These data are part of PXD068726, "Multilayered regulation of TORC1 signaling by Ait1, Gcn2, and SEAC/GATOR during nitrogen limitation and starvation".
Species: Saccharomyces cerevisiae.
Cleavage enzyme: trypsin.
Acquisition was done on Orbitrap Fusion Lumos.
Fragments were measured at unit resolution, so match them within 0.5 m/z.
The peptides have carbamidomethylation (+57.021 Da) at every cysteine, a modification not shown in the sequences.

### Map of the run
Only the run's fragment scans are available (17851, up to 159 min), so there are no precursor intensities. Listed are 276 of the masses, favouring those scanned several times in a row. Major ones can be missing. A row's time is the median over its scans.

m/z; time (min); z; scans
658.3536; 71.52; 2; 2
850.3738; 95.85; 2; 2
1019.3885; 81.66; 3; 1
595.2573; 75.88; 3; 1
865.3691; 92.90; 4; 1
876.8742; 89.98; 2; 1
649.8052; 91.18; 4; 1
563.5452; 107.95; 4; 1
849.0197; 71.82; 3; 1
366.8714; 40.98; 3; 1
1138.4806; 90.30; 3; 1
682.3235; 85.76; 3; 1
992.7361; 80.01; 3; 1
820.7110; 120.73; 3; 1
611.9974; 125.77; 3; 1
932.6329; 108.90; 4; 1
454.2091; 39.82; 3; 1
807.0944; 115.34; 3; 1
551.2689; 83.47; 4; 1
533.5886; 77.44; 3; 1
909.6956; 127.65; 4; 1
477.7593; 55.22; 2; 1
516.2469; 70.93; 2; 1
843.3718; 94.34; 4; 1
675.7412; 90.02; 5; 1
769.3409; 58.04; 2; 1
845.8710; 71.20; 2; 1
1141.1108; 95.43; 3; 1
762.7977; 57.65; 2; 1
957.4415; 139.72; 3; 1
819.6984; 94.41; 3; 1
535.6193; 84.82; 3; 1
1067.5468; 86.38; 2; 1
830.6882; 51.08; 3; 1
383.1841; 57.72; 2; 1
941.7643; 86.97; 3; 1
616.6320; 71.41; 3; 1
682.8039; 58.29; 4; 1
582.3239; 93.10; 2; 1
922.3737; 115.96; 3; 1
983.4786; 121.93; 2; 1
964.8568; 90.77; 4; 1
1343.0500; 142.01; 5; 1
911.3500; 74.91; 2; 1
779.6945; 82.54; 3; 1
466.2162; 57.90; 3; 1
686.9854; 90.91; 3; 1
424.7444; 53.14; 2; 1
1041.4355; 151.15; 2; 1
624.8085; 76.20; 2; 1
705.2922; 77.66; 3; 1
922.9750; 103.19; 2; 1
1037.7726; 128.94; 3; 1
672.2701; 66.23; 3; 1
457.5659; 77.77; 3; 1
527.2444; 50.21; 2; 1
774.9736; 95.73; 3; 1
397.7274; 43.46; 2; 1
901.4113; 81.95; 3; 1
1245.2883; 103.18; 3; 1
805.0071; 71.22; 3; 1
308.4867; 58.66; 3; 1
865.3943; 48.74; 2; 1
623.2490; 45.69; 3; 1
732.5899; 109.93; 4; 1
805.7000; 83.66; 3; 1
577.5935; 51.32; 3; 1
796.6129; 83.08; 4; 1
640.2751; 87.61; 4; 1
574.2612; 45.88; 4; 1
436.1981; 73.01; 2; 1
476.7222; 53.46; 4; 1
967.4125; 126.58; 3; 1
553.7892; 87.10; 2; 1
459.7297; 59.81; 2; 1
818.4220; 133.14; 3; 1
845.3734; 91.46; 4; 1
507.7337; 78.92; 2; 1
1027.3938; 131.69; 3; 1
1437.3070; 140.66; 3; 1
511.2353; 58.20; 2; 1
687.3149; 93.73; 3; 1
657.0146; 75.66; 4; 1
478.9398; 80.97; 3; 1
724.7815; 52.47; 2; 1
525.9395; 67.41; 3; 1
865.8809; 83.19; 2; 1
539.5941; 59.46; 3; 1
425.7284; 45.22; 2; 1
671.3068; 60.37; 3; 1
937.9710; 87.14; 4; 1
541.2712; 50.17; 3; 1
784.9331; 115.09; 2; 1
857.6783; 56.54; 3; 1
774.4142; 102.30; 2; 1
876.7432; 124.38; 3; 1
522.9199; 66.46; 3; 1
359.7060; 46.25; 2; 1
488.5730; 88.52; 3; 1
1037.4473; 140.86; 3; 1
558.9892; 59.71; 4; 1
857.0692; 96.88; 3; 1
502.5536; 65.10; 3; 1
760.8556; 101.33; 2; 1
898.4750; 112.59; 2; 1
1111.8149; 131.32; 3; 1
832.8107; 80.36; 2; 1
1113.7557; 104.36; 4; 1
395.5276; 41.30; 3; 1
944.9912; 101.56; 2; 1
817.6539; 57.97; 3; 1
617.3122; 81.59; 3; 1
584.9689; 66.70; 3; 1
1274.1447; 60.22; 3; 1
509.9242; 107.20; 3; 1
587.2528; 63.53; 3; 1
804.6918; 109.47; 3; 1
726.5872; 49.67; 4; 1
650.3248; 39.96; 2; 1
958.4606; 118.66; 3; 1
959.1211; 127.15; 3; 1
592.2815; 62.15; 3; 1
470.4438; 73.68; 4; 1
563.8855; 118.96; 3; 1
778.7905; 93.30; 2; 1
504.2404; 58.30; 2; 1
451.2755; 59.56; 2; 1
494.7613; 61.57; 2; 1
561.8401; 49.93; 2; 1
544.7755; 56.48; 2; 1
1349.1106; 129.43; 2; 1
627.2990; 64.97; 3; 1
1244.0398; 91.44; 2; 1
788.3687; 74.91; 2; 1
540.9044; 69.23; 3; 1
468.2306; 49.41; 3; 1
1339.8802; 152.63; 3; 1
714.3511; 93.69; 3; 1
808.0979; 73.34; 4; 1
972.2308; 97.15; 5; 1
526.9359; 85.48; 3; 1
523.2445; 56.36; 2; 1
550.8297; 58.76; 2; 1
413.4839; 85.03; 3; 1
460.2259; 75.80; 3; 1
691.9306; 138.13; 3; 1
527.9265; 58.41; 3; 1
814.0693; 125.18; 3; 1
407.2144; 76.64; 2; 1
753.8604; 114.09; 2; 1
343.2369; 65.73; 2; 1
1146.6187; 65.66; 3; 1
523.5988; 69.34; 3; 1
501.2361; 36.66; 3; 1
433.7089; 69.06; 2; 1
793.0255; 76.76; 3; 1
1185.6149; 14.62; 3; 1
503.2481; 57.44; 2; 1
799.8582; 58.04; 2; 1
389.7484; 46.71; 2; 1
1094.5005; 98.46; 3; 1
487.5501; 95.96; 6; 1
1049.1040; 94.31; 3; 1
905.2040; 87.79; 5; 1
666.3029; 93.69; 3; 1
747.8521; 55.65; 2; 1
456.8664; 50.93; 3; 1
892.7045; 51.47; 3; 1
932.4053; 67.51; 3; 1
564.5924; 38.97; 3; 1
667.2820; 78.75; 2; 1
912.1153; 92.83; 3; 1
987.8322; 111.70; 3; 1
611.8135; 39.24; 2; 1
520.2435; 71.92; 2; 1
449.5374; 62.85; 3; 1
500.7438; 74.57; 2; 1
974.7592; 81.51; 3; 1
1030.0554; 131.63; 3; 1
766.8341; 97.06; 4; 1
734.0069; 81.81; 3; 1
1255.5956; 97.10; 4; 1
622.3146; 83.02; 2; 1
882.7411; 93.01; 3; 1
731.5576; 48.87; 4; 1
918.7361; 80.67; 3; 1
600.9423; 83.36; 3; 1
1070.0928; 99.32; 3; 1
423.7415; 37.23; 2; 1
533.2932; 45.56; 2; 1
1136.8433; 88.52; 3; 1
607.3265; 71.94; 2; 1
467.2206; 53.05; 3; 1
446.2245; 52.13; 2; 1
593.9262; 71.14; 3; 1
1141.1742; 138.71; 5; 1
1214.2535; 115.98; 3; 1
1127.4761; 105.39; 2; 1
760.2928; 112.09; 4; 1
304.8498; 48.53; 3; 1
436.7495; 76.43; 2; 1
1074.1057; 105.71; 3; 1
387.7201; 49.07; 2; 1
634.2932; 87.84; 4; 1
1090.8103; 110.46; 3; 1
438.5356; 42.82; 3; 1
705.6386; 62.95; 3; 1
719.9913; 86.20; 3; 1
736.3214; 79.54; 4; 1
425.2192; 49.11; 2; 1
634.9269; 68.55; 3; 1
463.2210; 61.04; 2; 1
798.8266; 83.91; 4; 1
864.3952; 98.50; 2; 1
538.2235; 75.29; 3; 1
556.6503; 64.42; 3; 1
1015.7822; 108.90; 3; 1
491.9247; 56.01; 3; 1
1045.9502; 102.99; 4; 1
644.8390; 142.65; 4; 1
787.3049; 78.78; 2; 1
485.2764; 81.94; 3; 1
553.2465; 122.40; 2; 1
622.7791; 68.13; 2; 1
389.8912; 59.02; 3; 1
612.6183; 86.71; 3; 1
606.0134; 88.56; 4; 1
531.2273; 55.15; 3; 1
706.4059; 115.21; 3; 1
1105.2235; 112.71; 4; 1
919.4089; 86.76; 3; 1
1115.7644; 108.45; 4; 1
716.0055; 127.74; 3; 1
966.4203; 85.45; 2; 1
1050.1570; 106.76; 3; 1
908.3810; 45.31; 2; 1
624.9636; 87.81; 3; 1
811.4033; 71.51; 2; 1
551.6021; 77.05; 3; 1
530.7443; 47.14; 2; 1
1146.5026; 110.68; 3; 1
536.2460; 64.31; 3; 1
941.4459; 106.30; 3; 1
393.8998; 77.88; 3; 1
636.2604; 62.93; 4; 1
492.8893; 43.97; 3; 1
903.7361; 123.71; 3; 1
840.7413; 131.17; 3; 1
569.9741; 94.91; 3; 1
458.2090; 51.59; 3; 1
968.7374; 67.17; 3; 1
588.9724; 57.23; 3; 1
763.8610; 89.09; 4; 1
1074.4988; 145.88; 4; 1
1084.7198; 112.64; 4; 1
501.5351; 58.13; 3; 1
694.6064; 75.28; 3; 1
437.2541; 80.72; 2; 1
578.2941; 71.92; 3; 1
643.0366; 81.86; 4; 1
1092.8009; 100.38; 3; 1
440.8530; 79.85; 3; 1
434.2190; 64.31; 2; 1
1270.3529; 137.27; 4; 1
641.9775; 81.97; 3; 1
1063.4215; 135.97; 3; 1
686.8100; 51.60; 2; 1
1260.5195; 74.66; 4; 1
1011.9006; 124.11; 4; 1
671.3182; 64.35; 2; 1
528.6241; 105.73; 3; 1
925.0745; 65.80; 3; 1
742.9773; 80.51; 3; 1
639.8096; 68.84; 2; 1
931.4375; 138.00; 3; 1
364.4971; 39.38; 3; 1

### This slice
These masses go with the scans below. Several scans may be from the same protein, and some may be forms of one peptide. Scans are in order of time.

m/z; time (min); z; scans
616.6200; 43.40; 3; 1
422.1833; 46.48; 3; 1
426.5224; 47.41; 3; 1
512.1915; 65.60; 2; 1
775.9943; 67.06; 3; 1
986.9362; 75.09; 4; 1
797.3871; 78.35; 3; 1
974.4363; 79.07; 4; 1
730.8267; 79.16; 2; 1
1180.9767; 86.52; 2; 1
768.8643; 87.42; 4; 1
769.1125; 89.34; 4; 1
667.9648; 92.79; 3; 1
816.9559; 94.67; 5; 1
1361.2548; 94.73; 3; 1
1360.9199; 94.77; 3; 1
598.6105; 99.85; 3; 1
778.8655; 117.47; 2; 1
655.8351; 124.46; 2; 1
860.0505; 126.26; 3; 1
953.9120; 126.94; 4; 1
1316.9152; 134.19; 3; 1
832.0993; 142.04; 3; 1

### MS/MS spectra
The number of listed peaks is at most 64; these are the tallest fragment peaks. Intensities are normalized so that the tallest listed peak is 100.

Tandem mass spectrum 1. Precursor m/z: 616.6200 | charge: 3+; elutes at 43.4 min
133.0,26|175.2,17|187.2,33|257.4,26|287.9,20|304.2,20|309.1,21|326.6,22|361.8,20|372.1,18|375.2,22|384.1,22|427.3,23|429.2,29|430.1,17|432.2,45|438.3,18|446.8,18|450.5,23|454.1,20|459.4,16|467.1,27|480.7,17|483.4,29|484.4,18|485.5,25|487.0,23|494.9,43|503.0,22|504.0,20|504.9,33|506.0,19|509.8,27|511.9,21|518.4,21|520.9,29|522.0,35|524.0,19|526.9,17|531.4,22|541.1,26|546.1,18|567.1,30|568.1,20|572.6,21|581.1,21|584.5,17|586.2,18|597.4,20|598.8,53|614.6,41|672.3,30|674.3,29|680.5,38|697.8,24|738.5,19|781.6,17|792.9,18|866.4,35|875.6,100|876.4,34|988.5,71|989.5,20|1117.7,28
Fragment annotation:
175.2,y1
304.2,y2
432.2,y3
674.3,y5
438.3,y7^2+
988.5,y8
494.9,y8^2+
680.5,y11^2+
375.2,b3
586.2,b5-NH3
522.0,b9-H2O^2+
187.2,a2
989.5,y8 isotope
Rank 1: VDCNNQELSNNKQER, probability 0.99
Source protein: Trehalose synthase complex regulatory subunit TPS3 (TPS3, P38426)

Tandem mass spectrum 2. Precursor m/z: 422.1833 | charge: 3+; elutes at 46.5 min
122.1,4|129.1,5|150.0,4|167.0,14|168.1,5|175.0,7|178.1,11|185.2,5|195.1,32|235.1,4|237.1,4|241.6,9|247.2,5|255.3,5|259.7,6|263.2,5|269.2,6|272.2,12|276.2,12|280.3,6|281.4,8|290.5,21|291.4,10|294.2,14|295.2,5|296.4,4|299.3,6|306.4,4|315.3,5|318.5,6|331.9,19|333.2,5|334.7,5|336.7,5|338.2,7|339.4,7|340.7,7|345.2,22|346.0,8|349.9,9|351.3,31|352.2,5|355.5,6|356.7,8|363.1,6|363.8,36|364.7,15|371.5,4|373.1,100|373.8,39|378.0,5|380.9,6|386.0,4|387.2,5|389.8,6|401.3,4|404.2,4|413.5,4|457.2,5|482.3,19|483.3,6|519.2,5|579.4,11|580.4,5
Fragment annotation:
175.0,y1
276.2,y2
195.1,b2
345.2,y3-H3PO4
482.3,y4-H3PO4
241.6,y4-H3PO4^2+
579.4,y5-H3PO4
167.0,a2
290.5,y5-H3PO4^2+ or y4^2+
294.2,b3 or b6-H3PO4^2+
483.3,y4-H3PO4 isotope
Rank 1: GHVLT[+79.9663]PHS[+79.9663]TR, probability 0.90; GHVLT[+79.9663]PHST[+79.9663]R, probability 0.05
Source protein: Protein LDB19 (LDB19, Q12502)

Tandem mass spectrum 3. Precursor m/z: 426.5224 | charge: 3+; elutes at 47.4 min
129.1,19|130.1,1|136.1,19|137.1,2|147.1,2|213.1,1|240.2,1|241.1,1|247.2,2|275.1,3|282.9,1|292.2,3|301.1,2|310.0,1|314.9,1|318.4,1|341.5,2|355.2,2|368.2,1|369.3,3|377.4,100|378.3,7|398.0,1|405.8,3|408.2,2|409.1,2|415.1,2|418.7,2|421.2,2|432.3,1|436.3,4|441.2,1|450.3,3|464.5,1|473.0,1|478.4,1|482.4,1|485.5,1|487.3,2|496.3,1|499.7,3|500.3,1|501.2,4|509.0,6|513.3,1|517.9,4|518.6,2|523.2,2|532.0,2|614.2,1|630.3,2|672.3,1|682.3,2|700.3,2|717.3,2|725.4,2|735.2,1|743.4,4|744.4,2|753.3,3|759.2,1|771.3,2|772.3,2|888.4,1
Fragment annotation: no ion series assigned
Rank 1: no reliable match

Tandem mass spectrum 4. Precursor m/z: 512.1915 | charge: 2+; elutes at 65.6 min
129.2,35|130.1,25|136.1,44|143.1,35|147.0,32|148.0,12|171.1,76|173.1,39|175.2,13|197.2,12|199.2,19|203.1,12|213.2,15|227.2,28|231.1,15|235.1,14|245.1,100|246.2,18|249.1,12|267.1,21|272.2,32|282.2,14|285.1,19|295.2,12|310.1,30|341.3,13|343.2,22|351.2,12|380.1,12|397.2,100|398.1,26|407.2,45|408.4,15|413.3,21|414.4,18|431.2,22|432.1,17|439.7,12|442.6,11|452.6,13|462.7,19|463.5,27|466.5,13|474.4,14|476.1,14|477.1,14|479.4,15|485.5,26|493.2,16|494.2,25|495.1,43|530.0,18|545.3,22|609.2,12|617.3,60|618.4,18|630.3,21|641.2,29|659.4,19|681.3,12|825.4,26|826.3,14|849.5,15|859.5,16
Fragment annotation:
245.1,y2
171.1,b2
285.1,b3
641.2,y6-H3PO4
267.1,b3-H2O
681.3,b7-H3PO4
143.1,a2
Rank 1: VANPDS[+79.9663]DPE, probability 0.90
Source protein: Uncharacterized protein YDR239C (YDR239C, Q03780)

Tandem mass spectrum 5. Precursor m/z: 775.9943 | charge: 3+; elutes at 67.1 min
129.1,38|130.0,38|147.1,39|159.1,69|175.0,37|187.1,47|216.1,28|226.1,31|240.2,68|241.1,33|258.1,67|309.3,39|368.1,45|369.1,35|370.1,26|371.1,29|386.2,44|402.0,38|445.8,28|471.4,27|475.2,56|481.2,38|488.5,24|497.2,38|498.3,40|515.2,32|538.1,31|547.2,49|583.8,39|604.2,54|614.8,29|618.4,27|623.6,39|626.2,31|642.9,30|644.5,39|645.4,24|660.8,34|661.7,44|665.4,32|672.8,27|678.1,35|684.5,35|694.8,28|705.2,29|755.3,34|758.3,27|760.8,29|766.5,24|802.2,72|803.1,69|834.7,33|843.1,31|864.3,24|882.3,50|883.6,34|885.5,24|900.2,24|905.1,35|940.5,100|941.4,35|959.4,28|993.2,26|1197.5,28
Fragment annotation:
175.0,y1
475.2,y4
604.2,y5
705.2,y6
258.1,b2
515.2,b4
900.2,b7
497.2,b4-H2O
626.2,b5-H2O
882.3,b7-H2O
802.2,y7 or b13-H2O^2+
Rank 1: QEEQEQQIEQSS[+79.9663]PTEANDR, probability 0.75; QEEQEQQIEQS[+79.9663]SPTEANDR, probability 0.25
Source protein: Adenylate cyclase (CYR1, P08678)

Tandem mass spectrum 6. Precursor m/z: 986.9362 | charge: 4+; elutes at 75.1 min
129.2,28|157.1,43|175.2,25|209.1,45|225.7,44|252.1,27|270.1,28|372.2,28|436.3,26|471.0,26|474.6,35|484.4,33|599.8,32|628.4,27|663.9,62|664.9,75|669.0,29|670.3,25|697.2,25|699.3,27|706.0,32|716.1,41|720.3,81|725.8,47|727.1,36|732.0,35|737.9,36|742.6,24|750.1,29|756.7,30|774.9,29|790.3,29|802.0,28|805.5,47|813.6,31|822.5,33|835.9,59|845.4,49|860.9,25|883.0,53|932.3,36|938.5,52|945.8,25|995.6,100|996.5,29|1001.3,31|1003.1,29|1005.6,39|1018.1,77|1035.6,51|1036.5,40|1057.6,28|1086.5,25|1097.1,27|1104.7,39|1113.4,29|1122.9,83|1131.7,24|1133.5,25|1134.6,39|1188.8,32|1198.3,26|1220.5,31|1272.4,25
Fragment annotation:
175.2,y1
270.1,y5^2+
720.3,b15^2+
835.9,b18^2+
1001.3,b21^2+
670.3,a8
1035.6,b11 or b22-H2O^2+
Rank 1: HGSGSGQSSSYSPYGSGSGWSSSRGPYESGSSHSSGLGHR, probability 0.55
Source protein: Hornerin (HRNR, Q86YZ3, Homo sapiens), a common contaminant, if the peptide is right

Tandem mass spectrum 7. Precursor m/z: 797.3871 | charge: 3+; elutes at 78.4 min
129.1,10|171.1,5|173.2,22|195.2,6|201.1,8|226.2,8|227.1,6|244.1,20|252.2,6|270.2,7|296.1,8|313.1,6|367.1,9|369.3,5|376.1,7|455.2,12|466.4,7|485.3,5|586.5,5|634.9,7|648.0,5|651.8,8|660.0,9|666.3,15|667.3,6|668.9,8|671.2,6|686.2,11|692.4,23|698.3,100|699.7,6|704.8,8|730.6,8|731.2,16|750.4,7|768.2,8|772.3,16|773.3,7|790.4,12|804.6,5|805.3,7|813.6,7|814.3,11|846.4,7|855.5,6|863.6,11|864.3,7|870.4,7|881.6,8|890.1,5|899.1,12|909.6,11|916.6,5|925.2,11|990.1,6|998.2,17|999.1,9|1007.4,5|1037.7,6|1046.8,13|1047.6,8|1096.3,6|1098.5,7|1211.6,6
Fragment annotation:
244.1,y2
870.4,y8
1007.4,y9
201.1,b2
666.3,b7
692.4,b14^2+
129.1,y1-H2O
226.2,y2-H2O
313.1,y3-H3PO4
485.3,y5-H3PO4
772.3,y8-H3PO4
909.6,y9-H3PO4
455.2,y9-H3PO4^2+
1211.6,y12-H3PO4
899.1,y18-H3PO4^2+
1096.3,y22-H3PO4^2+
173.2,a2
270.2,a3
698.3,y20^3+ or y21-H3PO4^3+
998.2,y20-H3PO4^2+ or y19^2+
1046.8,y20^2+ or y21-H3PO4^2+
667.3,b7 isotope
773.3,y8-H3PO4 isotope
Rank 1: TVPPTAVNSTLNSTHGTETAS[+79.9663]PK, probability 0.80; TVPPTAVNSTLNSTHGTET[+79.9663]ASPK, probability 0.10; TVPPTAVNSTLNSTHGT[+79.9663]ETASPK, probability 0.10
Source protein: Adenylate cyclase (CYR1, P08678)

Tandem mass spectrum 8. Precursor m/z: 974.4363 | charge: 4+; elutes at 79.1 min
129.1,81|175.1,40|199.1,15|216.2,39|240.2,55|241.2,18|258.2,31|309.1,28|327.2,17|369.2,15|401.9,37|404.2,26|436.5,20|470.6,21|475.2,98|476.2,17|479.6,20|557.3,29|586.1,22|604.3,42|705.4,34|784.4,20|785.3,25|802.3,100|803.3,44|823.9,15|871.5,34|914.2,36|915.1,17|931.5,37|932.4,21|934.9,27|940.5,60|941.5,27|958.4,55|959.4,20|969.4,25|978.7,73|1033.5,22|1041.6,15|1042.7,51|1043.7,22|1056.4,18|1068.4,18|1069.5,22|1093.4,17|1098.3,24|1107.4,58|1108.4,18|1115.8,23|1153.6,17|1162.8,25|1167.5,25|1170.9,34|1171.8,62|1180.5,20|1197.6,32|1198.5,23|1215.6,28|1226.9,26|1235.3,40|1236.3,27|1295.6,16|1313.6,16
Fragment annotation:
175.1,y1
404.2,y3
475.2,y4
604.3,y5
705.4,y6
969.4,y8
1056.4,y9
1313.6,y11
557.3,b5
931.5,b9
914.2,b17^2+
978.7,b18^2+
1042.7,b19^2+
1107.4,b20^2+
1170.9,b21^2+
1235.3,b22^2+
823.9,b22^3+
871.5,y8-H3PO4
436.5,y8-H3PO4^2+
958.4,y9-H3PO4
1167.5,y10-NH3
1215.6,y11-H3PO4
1295.6,y11-H2O
199.1,b2-H2O
327.2,b3-H2O
1033.5,b19-H2O^2+
401.9,b8^2+ or y7^2+
784.4,b8-H2O or y7-H2O
802.3,y7 or b8
1226.9,y32^3+ or b22-NH3^2+
476.2,y4 isotope
932.4,b9 isotope
959.4,y9-H3PO4 isotope
Rank 1: [+42.0106]-SSKPDTGSEISGPQRQEEQEQQIEQSS[+79.9663]PTEANDR, probability 0.90
Source protein: Adenylate cyclase (CYR1, P08678)

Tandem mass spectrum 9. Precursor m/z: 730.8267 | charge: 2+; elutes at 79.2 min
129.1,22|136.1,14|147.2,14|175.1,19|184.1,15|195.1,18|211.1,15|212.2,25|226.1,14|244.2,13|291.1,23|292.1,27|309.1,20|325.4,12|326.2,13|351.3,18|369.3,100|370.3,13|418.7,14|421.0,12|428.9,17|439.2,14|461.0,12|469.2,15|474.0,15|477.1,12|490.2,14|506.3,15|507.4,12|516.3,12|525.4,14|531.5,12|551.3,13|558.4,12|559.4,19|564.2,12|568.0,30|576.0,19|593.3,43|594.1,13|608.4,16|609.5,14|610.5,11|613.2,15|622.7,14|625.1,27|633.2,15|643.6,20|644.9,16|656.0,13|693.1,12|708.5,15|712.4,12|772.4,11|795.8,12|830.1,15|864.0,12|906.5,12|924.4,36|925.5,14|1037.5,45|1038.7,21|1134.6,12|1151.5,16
Fragment annotation:
175.1,y1
369.3,y3
506.3,y4
593.3,y5
708.5,y6
568.0,y9^2+
212.2,b2
326.2,b3
439.2,b4
351.3,y3-H2O
924.4,y8-H3PO4
1037.5,y9-H3PO4
1151.5,y10-H3PO4
195.1,b2-NH3
309.1,b3-NH3
184.1,a2
370.3,y3 isotope
594.1,y5 isotope
925.5,y8-H3PO4 isotope
1038.7,y9-H3PO4 isotope
Rank 1: NPNLS[+79.9663]FDSHPPR, probability 0.98
Source protein: Trehalose synthase complex regulatory subunit TPS3 (TPS3, P38426)

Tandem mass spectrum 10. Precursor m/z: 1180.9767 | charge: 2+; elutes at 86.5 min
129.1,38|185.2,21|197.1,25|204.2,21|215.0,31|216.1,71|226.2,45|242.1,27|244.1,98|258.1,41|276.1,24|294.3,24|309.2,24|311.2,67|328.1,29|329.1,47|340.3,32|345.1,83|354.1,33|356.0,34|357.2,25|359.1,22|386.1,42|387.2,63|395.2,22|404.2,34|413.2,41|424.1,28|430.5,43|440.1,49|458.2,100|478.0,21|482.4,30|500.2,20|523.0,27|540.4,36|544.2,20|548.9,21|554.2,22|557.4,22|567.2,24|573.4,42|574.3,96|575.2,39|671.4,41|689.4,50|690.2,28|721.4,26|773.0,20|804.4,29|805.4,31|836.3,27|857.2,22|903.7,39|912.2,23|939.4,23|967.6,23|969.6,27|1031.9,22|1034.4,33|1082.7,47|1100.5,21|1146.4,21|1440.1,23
Fragment annotation:
276.1,y2
404.2,y3
574.3,y5
689.4,y6
804.4,y7
1034.4,y9
215.0,b2
329.1,b3
458.2,b4
129.1,y1-H2O
387.2,y3-NH3
500.2,y4-NH3
1146.4,y10-NH3
197.1,b2-H2O
311.2,b3-H2O
440.1,b4-H2O
554.2,b5-NH3
836.3,b7-NH3
1100.5,b11-H3PO4
575.2,y5 isotope
Rank 1: ITNEIDS[+79.9663]GSSNEDDDDGLQEK, probability 0.55; ITNEIDSGS[+79.9663]SNEDDDDGLQEK, probability 0.20; ITNEIDSGSS[+79.9663]NEDDDDGLQEK, probability 0.20
Source protein: Uncharacterized protein YDR239C (YDR239C, Q03780)

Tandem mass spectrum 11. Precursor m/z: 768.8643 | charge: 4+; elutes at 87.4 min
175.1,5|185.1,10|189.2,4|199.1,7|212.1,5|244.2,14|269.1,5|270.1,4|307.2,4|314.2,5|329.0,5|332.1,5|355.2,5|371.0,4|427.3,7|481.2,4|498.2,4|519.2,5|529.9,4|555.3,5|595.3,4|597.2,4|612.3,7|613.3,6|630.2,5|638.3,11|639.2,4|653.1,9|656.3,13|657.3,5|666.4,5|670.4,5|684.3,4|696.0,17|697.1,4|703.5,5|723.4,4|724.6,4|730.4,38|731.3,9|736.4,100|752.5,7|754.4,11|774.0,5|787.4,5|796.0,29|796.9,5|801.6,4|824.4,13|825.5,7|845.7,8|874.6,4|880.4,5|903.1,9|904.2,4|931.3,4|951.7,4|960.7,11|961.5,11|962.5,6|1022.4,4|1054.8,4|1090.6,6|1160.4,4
Fragment annotation:
244.2,y2
824.4,y7
961.5,y8
1090.6,y9
696.0,y12^2+
752.5,y13^2+
796.0,y14^2+
903.1,y16^2+
960.7,y17^2+
653.1,b5
754.4,b6
1022.4,b9
555.3,b5-H3PO4
656.3,b6-H3PO4
736.4,b14-H3PO4^2+
657.3,b6-H3PO4 isotope
825.5,y7 isotope
962.5,y8 isotope
Rank 1: S[+79.9663]RESITPNGMDDVSISNVEHPRPTEPK, probability 0.50; SRES[+79.9663]ITPNGMDDVSISNVEHPRPTEPK, probability 0.35; SRESIT[+79.9663]PNGMDDVSISNVEHPRPTEPK, probability 0.15
Source protein: Adenylate cyclase (CYR1, P08678)

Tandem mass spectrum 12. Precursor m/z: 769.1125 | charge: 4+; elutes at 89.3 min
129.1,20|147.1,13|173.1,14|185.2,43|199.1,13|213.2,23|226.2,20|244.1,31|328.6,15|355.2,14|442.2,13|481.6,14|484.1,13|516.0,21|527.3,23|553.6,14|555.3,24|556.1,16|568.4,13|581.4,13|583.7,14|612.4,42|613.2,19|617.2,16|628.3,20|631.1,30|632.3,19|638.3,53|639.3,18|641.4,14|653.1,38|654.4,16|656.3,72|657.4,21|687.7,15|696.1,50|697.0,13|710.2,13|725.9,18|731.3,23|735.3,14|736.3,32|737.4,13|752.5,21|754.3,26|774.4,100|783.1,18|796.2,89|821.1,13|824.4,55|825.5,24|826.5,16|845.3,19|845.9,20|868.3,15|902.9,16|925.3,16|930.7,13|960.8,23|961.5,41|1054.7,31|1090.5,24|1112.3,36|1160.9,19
Fragment annotation:
147.1,y1
824.4,y7
961.5,y8
1090.5,y9
696.1,y12^2+
752.5,y13^2+
796.2,y14^2+
845.9,y15^2+
902.9,y16^2+
960.8,y17^2+
1054.7,y19^2+
1112.3,y20^2+
774.4,y21^3+
754.3,b6
129.1,y1-H2O
442.2,b4-H2O
555.3,b5-H2O
656.3,b6-H3PO4
328.6,b6-H3PO4^2+
925.3,b9-H3PO4
226.2,y2-H2O or b2-H2O
244.1,y2 or b2
657.4,b6-H3PO4 isotope
825.5,y7 isotope
Rank 1: SRESIT[+79.9663]PN[+0.9840]GMDDVSISNVEHPRPTEPK, probability 0.65; SRES[+79.9663]ITPNGMDDVSISNVEHPRPTEPK isolated at M+1, probability 0.15; S[+79.9663]RESITPNGMDDVSISNVEHPRPTEPK isolated at M+1, probability 0.10
Source protein: Adenylate cyclase (CYR1, P08678)

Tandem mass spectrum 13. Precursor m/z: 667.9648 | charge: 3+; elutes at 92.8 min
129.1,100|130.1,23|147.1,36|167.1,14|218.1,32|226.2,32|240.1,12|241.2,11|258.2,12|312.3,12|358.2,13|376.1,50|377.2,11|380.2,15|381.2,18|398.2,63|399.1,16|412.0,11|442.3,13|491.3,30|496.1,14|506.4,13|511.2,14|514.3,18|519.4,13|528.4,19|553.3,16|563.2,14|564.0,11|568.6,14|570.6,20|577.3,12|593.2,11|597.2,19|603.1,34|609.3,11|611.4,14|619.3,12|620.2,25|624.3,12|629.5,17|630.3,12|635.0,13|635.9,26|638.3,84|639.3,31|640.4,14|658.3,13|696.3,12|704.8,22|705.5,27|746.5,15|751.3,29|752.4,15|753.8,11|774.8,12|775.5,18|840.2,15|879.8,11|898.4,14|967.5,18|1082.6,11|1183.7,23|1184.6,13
Fragment annotation:
147.1,y1
218.1,y2
376.1,y4
491.3,y5
638.3,y6
751.3,y7
898.4,y8
705.5,y12^2+
753.8,y13^2+
258.2,b2
496.1,b4
593.2,b5
129.1,y1-H2O
358.2,y4-H2O
967.5,y9-H3PO4
240.1,b2-H2O
398.2,b4-H3PO4
312.3,b6-H3PO4^2+
577.3,b10-H3PO4^2+
412.0,b7^2+ or b10-H2O^3+
377.2,y4 isotope
399.1,b4-H3PO4 isotope
639.3,y6 isotope
752.4,y7 isotope
Rank 1: KEGT[+79.9663]PKTDS[+79.9663]FIFDGTAK, probability 0.90; KEGT[+79.9663]PKT[+79.9663]DSFIFDGTAK, probability 0.10
Source protein: Mediator of RNA polymerase II transcription subunit 4 (MED4, Q12343)

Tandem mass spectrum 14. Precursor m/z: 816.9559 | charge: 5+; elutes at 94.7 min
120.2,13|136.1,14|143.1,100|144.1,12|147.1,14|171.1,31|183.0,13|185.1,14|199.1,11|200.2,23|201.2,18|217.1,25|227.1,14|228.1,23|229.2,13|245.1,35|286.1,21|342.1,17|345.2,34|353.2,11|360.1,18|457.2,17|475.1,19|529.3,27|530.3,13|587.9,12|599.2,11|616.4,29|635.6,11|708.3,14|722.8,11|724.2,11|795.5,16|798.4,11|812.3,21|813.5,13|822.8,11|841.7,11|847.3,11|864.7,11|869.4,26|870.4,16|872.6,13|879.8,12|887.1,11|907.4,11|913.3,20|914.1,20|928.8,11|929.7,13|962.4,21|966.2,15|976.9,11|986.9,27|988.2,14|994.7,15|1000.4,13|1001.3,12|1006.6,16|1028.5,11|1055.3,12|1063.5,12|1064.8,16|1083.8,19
Fragment annotation:
147.1,y1
345.2,y3
529.3,y5
616.4,y6
812.3,y8
869.4,y9
1006.6,y10
1063.5,y11
708.3,y14^2+
1083.8,y21^2+
171.1,b2
286.1,b3
143.1,a2
1055.3,b18^2+ or y20^2+
813.5,y8 isotope
870.4,y9 isotope
Rank 1: GIDEDDLNLNFT[+79.9663]DDEEGHDNVNNHSQGHGPVSPSPTK, probability 0.90; GIDEDDLNLNFTDDEEGHDNVNNHS[+79.9663]QGHGPVSPSPTK, probability 0.05
Source protein: Membrane protein PTM1 (PTM1, P32857)

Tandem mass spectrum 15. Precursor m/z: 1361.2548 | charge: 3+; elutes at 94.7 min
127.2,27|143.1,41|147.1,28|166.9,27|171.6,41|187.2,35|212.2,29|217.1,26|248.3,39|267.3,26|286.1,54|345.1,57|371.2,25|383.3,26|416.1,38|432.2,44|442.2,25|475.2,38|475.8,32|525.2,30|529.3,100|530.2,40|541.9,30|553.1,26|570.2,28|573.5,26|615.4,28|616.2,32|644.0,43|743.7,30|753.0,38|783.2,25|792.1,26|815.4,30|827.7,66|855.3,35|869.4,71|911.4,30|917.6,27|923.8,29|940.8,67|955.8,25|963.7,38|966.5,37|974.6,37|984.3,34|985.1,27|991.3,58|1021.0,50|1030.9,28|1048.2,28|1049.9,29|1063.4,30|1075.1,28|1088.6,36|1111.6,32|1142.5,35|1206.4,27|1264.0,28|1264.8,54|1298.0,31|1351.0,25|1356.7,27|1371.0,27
Fragment annotation:
147.1,y1
345.1,y3
432.2,y4
529.3,y5
616.2,y6
869.4,y9
1063.4,y11
286.1,b3
855.3,b8-NH3
143.1,a2
Rank 1: GIDEDDLNLNFTDDEEGHDNVNNHS[+79.9663]QGHGPVSPSPTK isolated at M+1, probability 0.65; GIDEDDLNLNFT[+79.9663]DDEEGHDNVNNHSQGHGPVSPSPTK isolated at M+1, probability 0.15
Source protein: Membrane protein PTM1 (PTM1, P32857), if the peptide is right

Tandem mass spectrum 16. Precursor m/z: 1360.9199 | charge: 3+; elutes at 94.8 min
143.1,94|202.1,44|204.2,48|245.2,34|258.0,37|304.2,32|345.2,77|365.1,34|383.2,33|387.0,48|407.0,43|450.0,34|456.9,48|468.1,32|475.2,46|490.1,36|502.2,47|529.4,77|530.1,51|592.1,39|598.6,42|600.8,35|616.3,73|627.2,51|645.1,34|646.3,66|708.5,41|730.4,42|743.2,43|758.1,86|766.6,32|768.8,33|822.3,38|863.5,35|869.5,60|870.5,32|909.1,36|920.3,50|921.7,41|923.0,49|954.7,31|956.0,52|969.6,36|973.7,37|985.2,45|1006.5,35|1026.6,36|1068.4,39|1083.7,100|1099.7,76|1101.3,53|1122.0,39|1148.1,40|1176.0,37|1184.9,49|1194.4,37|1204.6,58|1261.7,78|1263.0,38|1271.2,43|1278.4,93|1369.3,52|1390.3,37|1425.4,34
Same neutral mass as scan 14, at another charge and at about the same time. Recurring here: that scan's y3, y5, y6, y9, y10 and y21^2+.
Fragment annotation:
345.2,y3
529.4,y5
616.3,y6
869.5,y9
1006.5,y10
1278.4,y13
1083.7,y21^2+
1148.1,y22^2+
530.1,b5
645.1,b6
143.1,a2
258.0,a3
870.5,y9 isotope
Rank 1: GIDEDDLNLNFT[+79.9663]DDEEGHDNVNNHSQGHGPVSPSPTK, probability 0.85; GIDEDDLNLNFTDDEEGHDNVNNHS[+79.9663]QGHGPVSPSPTK, probability 0.05
Source protein: Membrane protein PTM1 (PTM1, P32857)

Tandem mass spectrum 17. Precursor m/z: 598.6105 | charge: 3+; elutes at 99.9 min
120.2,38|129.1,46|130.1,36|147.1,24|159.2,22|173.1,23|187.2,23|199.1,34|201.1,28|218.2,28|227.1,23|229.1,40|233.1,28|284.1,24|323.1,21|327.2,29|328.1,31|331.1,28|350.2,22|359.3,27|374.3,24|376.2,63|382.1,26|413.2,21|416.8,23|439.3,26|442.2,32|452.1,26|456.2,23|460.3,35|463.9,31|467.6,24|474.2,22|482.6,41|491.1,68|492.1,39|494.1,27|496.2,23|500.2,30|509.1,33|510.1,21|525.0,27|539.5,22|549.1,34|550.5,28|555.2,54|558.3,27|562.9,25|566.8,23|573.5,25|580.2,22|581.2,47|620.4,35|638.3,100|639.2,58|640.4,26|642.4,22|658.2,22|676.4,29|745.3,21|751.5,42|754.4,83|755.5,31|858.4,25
Compared with scan 13, the neutral mass is about 208.06 Da lighter. The peaks in common include scan 13's y1, y2, y4, y5, y6 and y7.
Fragment annotation:
147.1,y1
218.2,y2
376.2,y4
491.1,y5
638.3,y6
751.5,y7
187.2,b2
129.1,y1-H2O
201.1,y2-NH3
359.3,y4-NH3
474.2,y5-NH3
159.2,a2
120.2,immonium F
Rank 1: EGT[+79.9663]PKTDSFIFDGTAK, probability 0.70; EGTPKTDS[+79.9663]FIFDGTAK, probability 0.15; EGTPKT[+79.9663]DSFIFDGTAK, probability 0.10
Source protein: Mediator of RNA polymerase II transcription subunit 4 (MED4, Q12343)

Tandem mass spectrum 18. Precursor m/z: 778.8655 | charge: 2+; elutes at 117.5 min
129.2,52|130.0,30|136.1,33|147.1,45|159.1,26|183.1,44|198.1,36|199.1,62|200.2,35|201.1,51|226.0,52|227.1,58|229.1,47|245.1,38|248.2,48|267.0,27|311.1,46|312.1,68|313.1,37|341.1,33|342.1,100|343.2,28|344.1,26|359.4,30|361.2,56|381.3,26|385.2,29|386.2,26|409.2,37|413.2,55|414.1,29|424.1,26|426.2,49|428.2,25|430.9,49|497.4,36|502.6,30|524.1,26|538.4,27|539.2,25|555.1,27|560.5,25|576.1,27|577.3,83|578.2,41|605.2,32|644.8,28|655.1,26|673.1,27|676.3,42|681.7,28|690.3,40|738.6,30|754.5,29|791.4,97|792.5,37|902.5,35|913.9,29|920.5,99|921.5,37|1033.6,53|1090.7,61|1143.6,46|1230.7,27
Fragment annotation:
147.1,y1
248.2,y2
361.2,y3
577.3,y5
676.3,y6
791.4,y7
920.5,y8
1033.6,y9
229.1,b2
524.1,b4
129.2,y1-H2O
1230.7,y11-H3PO4
312.1,b3-H3PO4
426.2,b4-H3PO4
201.1,a2
578.2,y5 isotope
792.5,y7 isotope
921.5,y8 isotope
Rank 1: LDT[+79.9663]NLEDVTDITK, probability 0.99
Source protein: Adenylate cyclase (CYR1, P08678)

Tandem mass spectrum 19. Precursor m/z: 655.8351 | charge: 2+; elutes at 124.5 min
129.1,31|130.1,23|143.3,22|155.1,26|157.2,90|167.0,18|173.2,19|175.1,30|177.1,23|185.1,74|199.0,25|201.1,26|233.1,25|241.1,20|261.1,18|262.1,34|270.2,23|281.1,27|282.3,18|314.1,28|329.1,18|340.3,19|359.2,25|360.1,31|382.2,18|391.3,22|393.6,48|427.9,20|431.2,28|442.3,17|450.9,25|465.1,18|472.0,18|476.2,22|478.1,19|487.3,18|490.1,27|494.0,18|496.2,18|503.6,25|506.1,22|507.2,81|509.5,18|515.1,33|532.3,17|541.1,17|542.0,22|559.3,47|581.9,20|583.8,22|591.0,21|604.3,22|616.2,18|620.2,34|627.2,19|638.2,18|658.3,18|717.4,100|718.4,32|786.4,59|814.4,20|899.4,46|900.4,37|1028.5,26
Fragment annotation:
175.1,y1
360.1,y3
507.2,y4
620.2,y5
717.4,y6
359.2,y6^2+
185.1,b2
314.1,b3
786.4,y7-H3PO4
899.4,y8-H3PO4
1028.5,y9-H3PO4
167.0,b2-H2O
496.2,b5-H3PO4
157.2,a2 or y1-H2O
718.4,y6 isotope
Rank 1: LAELS[+79.9663]PIFANR, probability 0.99
Source protein: Protein LDB19 (LDB19, Q12502)

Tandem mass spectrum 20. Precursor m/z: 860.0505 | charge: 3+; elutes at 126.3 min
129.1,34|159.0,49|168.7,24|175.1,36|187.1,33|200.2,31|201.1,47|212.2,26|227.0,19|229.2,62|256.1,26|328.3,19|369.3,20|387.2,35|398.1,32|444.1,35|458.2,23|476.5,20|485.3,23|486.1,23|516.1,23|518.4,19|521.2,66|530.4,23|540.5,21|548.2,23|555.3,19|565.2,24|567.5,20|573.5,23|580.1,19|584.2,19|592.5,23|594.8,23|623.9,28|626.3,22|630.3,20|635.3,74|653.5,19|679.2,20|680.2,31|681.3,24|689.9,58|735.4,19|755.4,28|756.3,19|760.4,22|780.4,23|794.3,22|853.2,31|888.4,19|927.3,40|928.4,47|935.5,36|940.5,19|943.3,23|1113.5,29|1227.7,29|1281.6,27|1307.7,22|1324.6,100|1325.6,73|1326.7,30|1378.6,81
Fragment annotation:
175.1,y1
780.4,y7
927.3,y8
1113.5,y10
1227.7,y11
1324.6,y12
187.1,b2
485.3,b4
592.5,b12^2+
760.4,y15-H2O^2+
256.1,b3-H3PO4
458.2,b5-H3PO4
159.0,a2
1325.6,y12 isotope
Rank 1: SVS[+79.9663]MADLSVAAAAPNGEFTSTSNDR, probability 0.85; S[+79.9663]VSMADLSVAAAAPNGEFTSTSNDR, probability 0.10; SVSMADLS[+79.9663]VAAAAPNGEFTSTSNDR, probability 0.05
Source protein: Adenylate cyclase (CYR1, P08678)

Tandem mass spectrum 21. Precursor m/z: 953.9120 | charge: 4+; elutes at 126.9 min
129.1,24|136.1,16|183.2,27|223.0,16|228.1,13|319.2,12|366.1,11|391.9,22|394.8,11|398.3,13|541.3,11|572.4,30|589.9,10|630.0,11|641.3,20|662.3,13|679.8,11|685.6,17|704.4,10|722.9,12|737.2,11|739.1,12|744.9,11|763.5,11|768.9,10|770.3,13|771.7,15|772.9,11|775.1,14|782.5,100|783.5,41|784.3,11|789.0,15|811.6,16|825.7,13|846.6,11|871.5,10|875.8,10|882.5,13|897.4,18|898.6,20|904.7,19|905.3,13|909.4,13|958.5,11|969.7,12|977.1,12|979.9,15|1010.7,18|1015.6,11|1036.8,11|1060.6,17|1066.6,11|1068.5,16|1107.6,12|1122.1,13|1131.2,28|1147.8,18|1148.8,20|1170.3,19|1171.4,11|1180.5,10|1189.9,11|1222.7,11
Fragment annotation: no ion series assigned
Rank 1: unassigned

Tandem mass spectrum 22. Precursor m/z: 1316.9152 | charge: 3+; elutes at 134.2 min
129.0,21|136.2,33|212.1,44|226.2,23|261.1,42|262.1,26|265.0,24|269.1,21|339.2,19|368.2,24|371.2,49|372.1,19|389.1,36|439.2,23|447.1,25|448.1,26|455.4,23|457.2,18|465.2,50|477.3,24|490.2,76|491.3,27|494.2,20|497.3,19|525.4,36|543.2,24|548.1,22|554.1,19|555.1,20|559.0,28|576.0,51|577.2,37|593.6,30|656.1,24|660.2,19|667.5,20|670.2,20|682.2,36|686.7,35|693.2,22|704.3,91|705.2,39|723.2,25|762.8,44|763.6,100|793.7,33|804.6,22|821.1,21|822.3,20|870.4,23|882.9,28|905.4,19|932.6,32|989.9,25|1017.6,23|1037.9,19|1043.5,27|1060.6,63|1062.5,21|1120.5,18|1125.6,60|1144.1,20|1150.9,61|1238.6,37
Fragment annotation:
261.1,y2
389.1,y3
490.2,y4
704.3,y6
932.6,y8
1060.6,y9
447.1,b4
693.2,b6
129.0,y1-H2O
371.2,y3-H2O
1043.5,y9-NH3
989.9,b18-H2O^2+
136.2,immonium Y
491.3,y4 isotope
705.2,y6 isotope
Rank 1: SEDDFVGGS[+79.9663]DEDIGNYESQGLEPGPNVQEVTITQNK isolated at M+1, probability 0.40; SEDDFVGGSDEDIGNYES[+79.9663]QGLEPGPNVQEVTITQNK isolated at M+1, probability 0.30; SEDDFVGGSDEDIGNY[+79.9663]ESQGLEPGPNVQEVTITQNK isolated at M+1, probability 0.15
Source protein: Protein LDB19 (LDB19, Q12502)

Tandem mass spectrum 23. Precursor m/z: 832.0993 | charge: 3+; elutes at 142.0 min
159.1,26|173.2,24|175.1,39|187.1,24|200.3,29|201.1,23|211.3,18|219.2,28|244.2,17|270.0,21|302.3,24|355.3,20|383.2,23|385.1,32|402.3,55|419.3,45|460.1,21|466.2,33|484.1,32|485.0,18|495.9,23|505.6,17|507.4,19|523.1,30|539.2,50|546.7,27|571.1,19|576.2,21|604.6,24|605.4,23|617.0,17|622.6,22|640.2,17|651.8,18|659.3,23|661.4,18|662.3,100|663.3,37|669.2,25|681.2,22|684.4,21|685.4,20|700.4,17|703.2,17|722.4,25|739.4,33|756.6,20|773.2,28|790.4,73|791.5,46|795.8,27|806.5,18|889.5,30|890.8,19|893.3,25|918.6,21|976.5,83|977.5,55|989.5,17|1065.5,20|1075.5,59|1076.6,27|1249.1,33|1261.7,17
Fragment annotation:
175.1,y1
419.3,y3
662.3,y6
790.4,y7
889.5,y8
976.5,y9
1075.5,y10
1261.7,y12
302.3,b3
651.8,b12-H2O^2+
173.2,a2
989.5,b19^2+ or b20-H3PO4^2+
663.3,y6 isotope
791.5,y7 isotope
977.5,y9 isotope
1076.6,y10 isotope
Rank 1: SLTTVQS[+79.9663]PPLESVVSVQGSVPFR, probability 0.70; SLTT[+79.9663]VQSPPLESVVSVQGSVPFR, probability 0.15; SLTTVQSPPLES[+79.9663]VVSVQGSVPFR, probability 0.10
Source protein: Protein LDB19 (LDB19, Q12502)

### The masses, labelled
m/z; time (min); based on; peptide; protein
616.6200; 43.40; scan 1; VDCNNQELSNNKQER; TPS3
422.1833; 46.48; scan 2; GHVLT[+79.9663]PHS[+79.9663]TR (site uncertain); LDB19
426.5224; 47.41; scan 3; not assigned; -
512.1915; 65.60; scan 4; VANPDS[+79.9663]DPE; YDR239C
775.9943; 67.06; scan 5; QEEQEQQIEQSS[+79.9663]PTEANDR (site uncertain); CYR1
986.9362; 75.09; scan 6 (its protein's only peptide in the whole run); HGSGSGQSSSYSPYGSGSGWSSSRGPYESGSSHSSGLGHR (uncertain); HRNR of Homo sapiens, a contaminant, if the peptide is right (rests on one peptide)
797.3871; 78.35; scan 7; TVPPTAVNSTLNSTHGTETAS[+79.9663]PK (site uncertain); CYR1
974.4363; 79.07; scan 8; [+42.0106]-SSKPDTGSEISGPQRQEEQEQQIEQSS[+79.9663]PTEANDR; CYR1
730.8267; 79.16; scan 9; NPNLS[+79.9663]FDSHPPR; TPS3
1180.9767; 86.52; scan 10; ITNEIDS[+79.9663]GSSNEDDDDGLQEK (site uncertain); YDR239C
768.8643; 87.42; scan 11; S[+79.9663]RESITPNGMDDVSISNVEHPRPTEPK (site uncertain); CYR1
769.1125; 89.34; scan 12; SRESIT[+79.9663]PN[+0.9840]GMDDVSISNVEHPRPTEPK (modification uncertain); CYR1
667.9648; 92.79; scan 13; KEGT[+79.9663]PKTDS[+79.9663]FIFDGTAK (site uncertain); MED4
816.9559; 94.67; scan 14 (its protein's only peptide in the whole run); GIDEDDLNLNFT[+79.9663]DDEEGHDNVNNHSQGHGPVSPSPTK (site uncertain); PTM1 (rests on one peptide)
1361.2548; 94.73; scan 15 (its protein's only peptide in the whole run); GIDEDDLNLNFTDDEEGHDNVNNHS[+79.9663]QGHGPVSPSPTK isolated at M+1 (uncertain); PTM1, if the peptide is right (rests on one peptide)
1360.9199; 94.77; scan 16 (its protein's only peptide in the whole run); GIDEDDLNLNFT[+79.9663]DDEEGHDNVNNHSQGHGPVSPSPTK (site uncertain); PTM1 (rests on one peptide)
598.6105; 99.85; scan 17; EGT[+79.9663]PKTDSFIFDGTAK (site uncertain); MED4
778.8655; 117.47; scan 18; LDT[+79.9663]NLEDVTDITK; CYR1
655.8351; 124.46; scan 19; LAELS[+79.9663]PIFANR; LDB19
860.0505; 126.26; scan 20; SVS[+79.9663]MADLSVAAAAPNGEFTSTSNDR (site uncertain); CYR1
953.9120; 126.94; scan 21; not assigned; -
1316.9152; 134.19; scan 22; SEDDFVGGS[+79.9663]DEDIGNYESQGLEPGPNVQEVTITQNK isolated at M+1 (site uncertain); LDB19
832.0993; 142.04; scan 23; SLTTVQS[+79.9663]PPLESVVSVQGSVPFR (site uncertain); LDB19

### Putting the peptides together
- Scans 1 and 9: 2 peptides of Trehalose synthase complex regulatory subunit TPS3 (TPS3, P38426). These scans cover residues 36-50 and 177-188 of its 1054 residues.
- Scans 2, 19, 22 and 23: 4 peptides of Protein LDB19 (LDB19, Q12502). These scans cover residues 595-605, 714-749 and 768-800 of its 818 residues.
- Scans 4 and 10: 2 peptides of Uncharacterized protein YDR239C (YDR239C, Q03780). These scans cover residues 355-375 and 779-787 of its 787 residues.
- Scans 5, 7, 8, 11, 12, 18 and 20: 6 peptides of Adenylate cyclase (CYR1, P08678). These scans cover residues 2-35, 75-101, 387-422 and 433-457 of its 2026 residues.
- Scans 13 and 17: 2 peptides of Mediator of RNA polymerase II transcription subunit 4 (MED4, Q12343). These scans cover residues 234-250 of its 284 residues.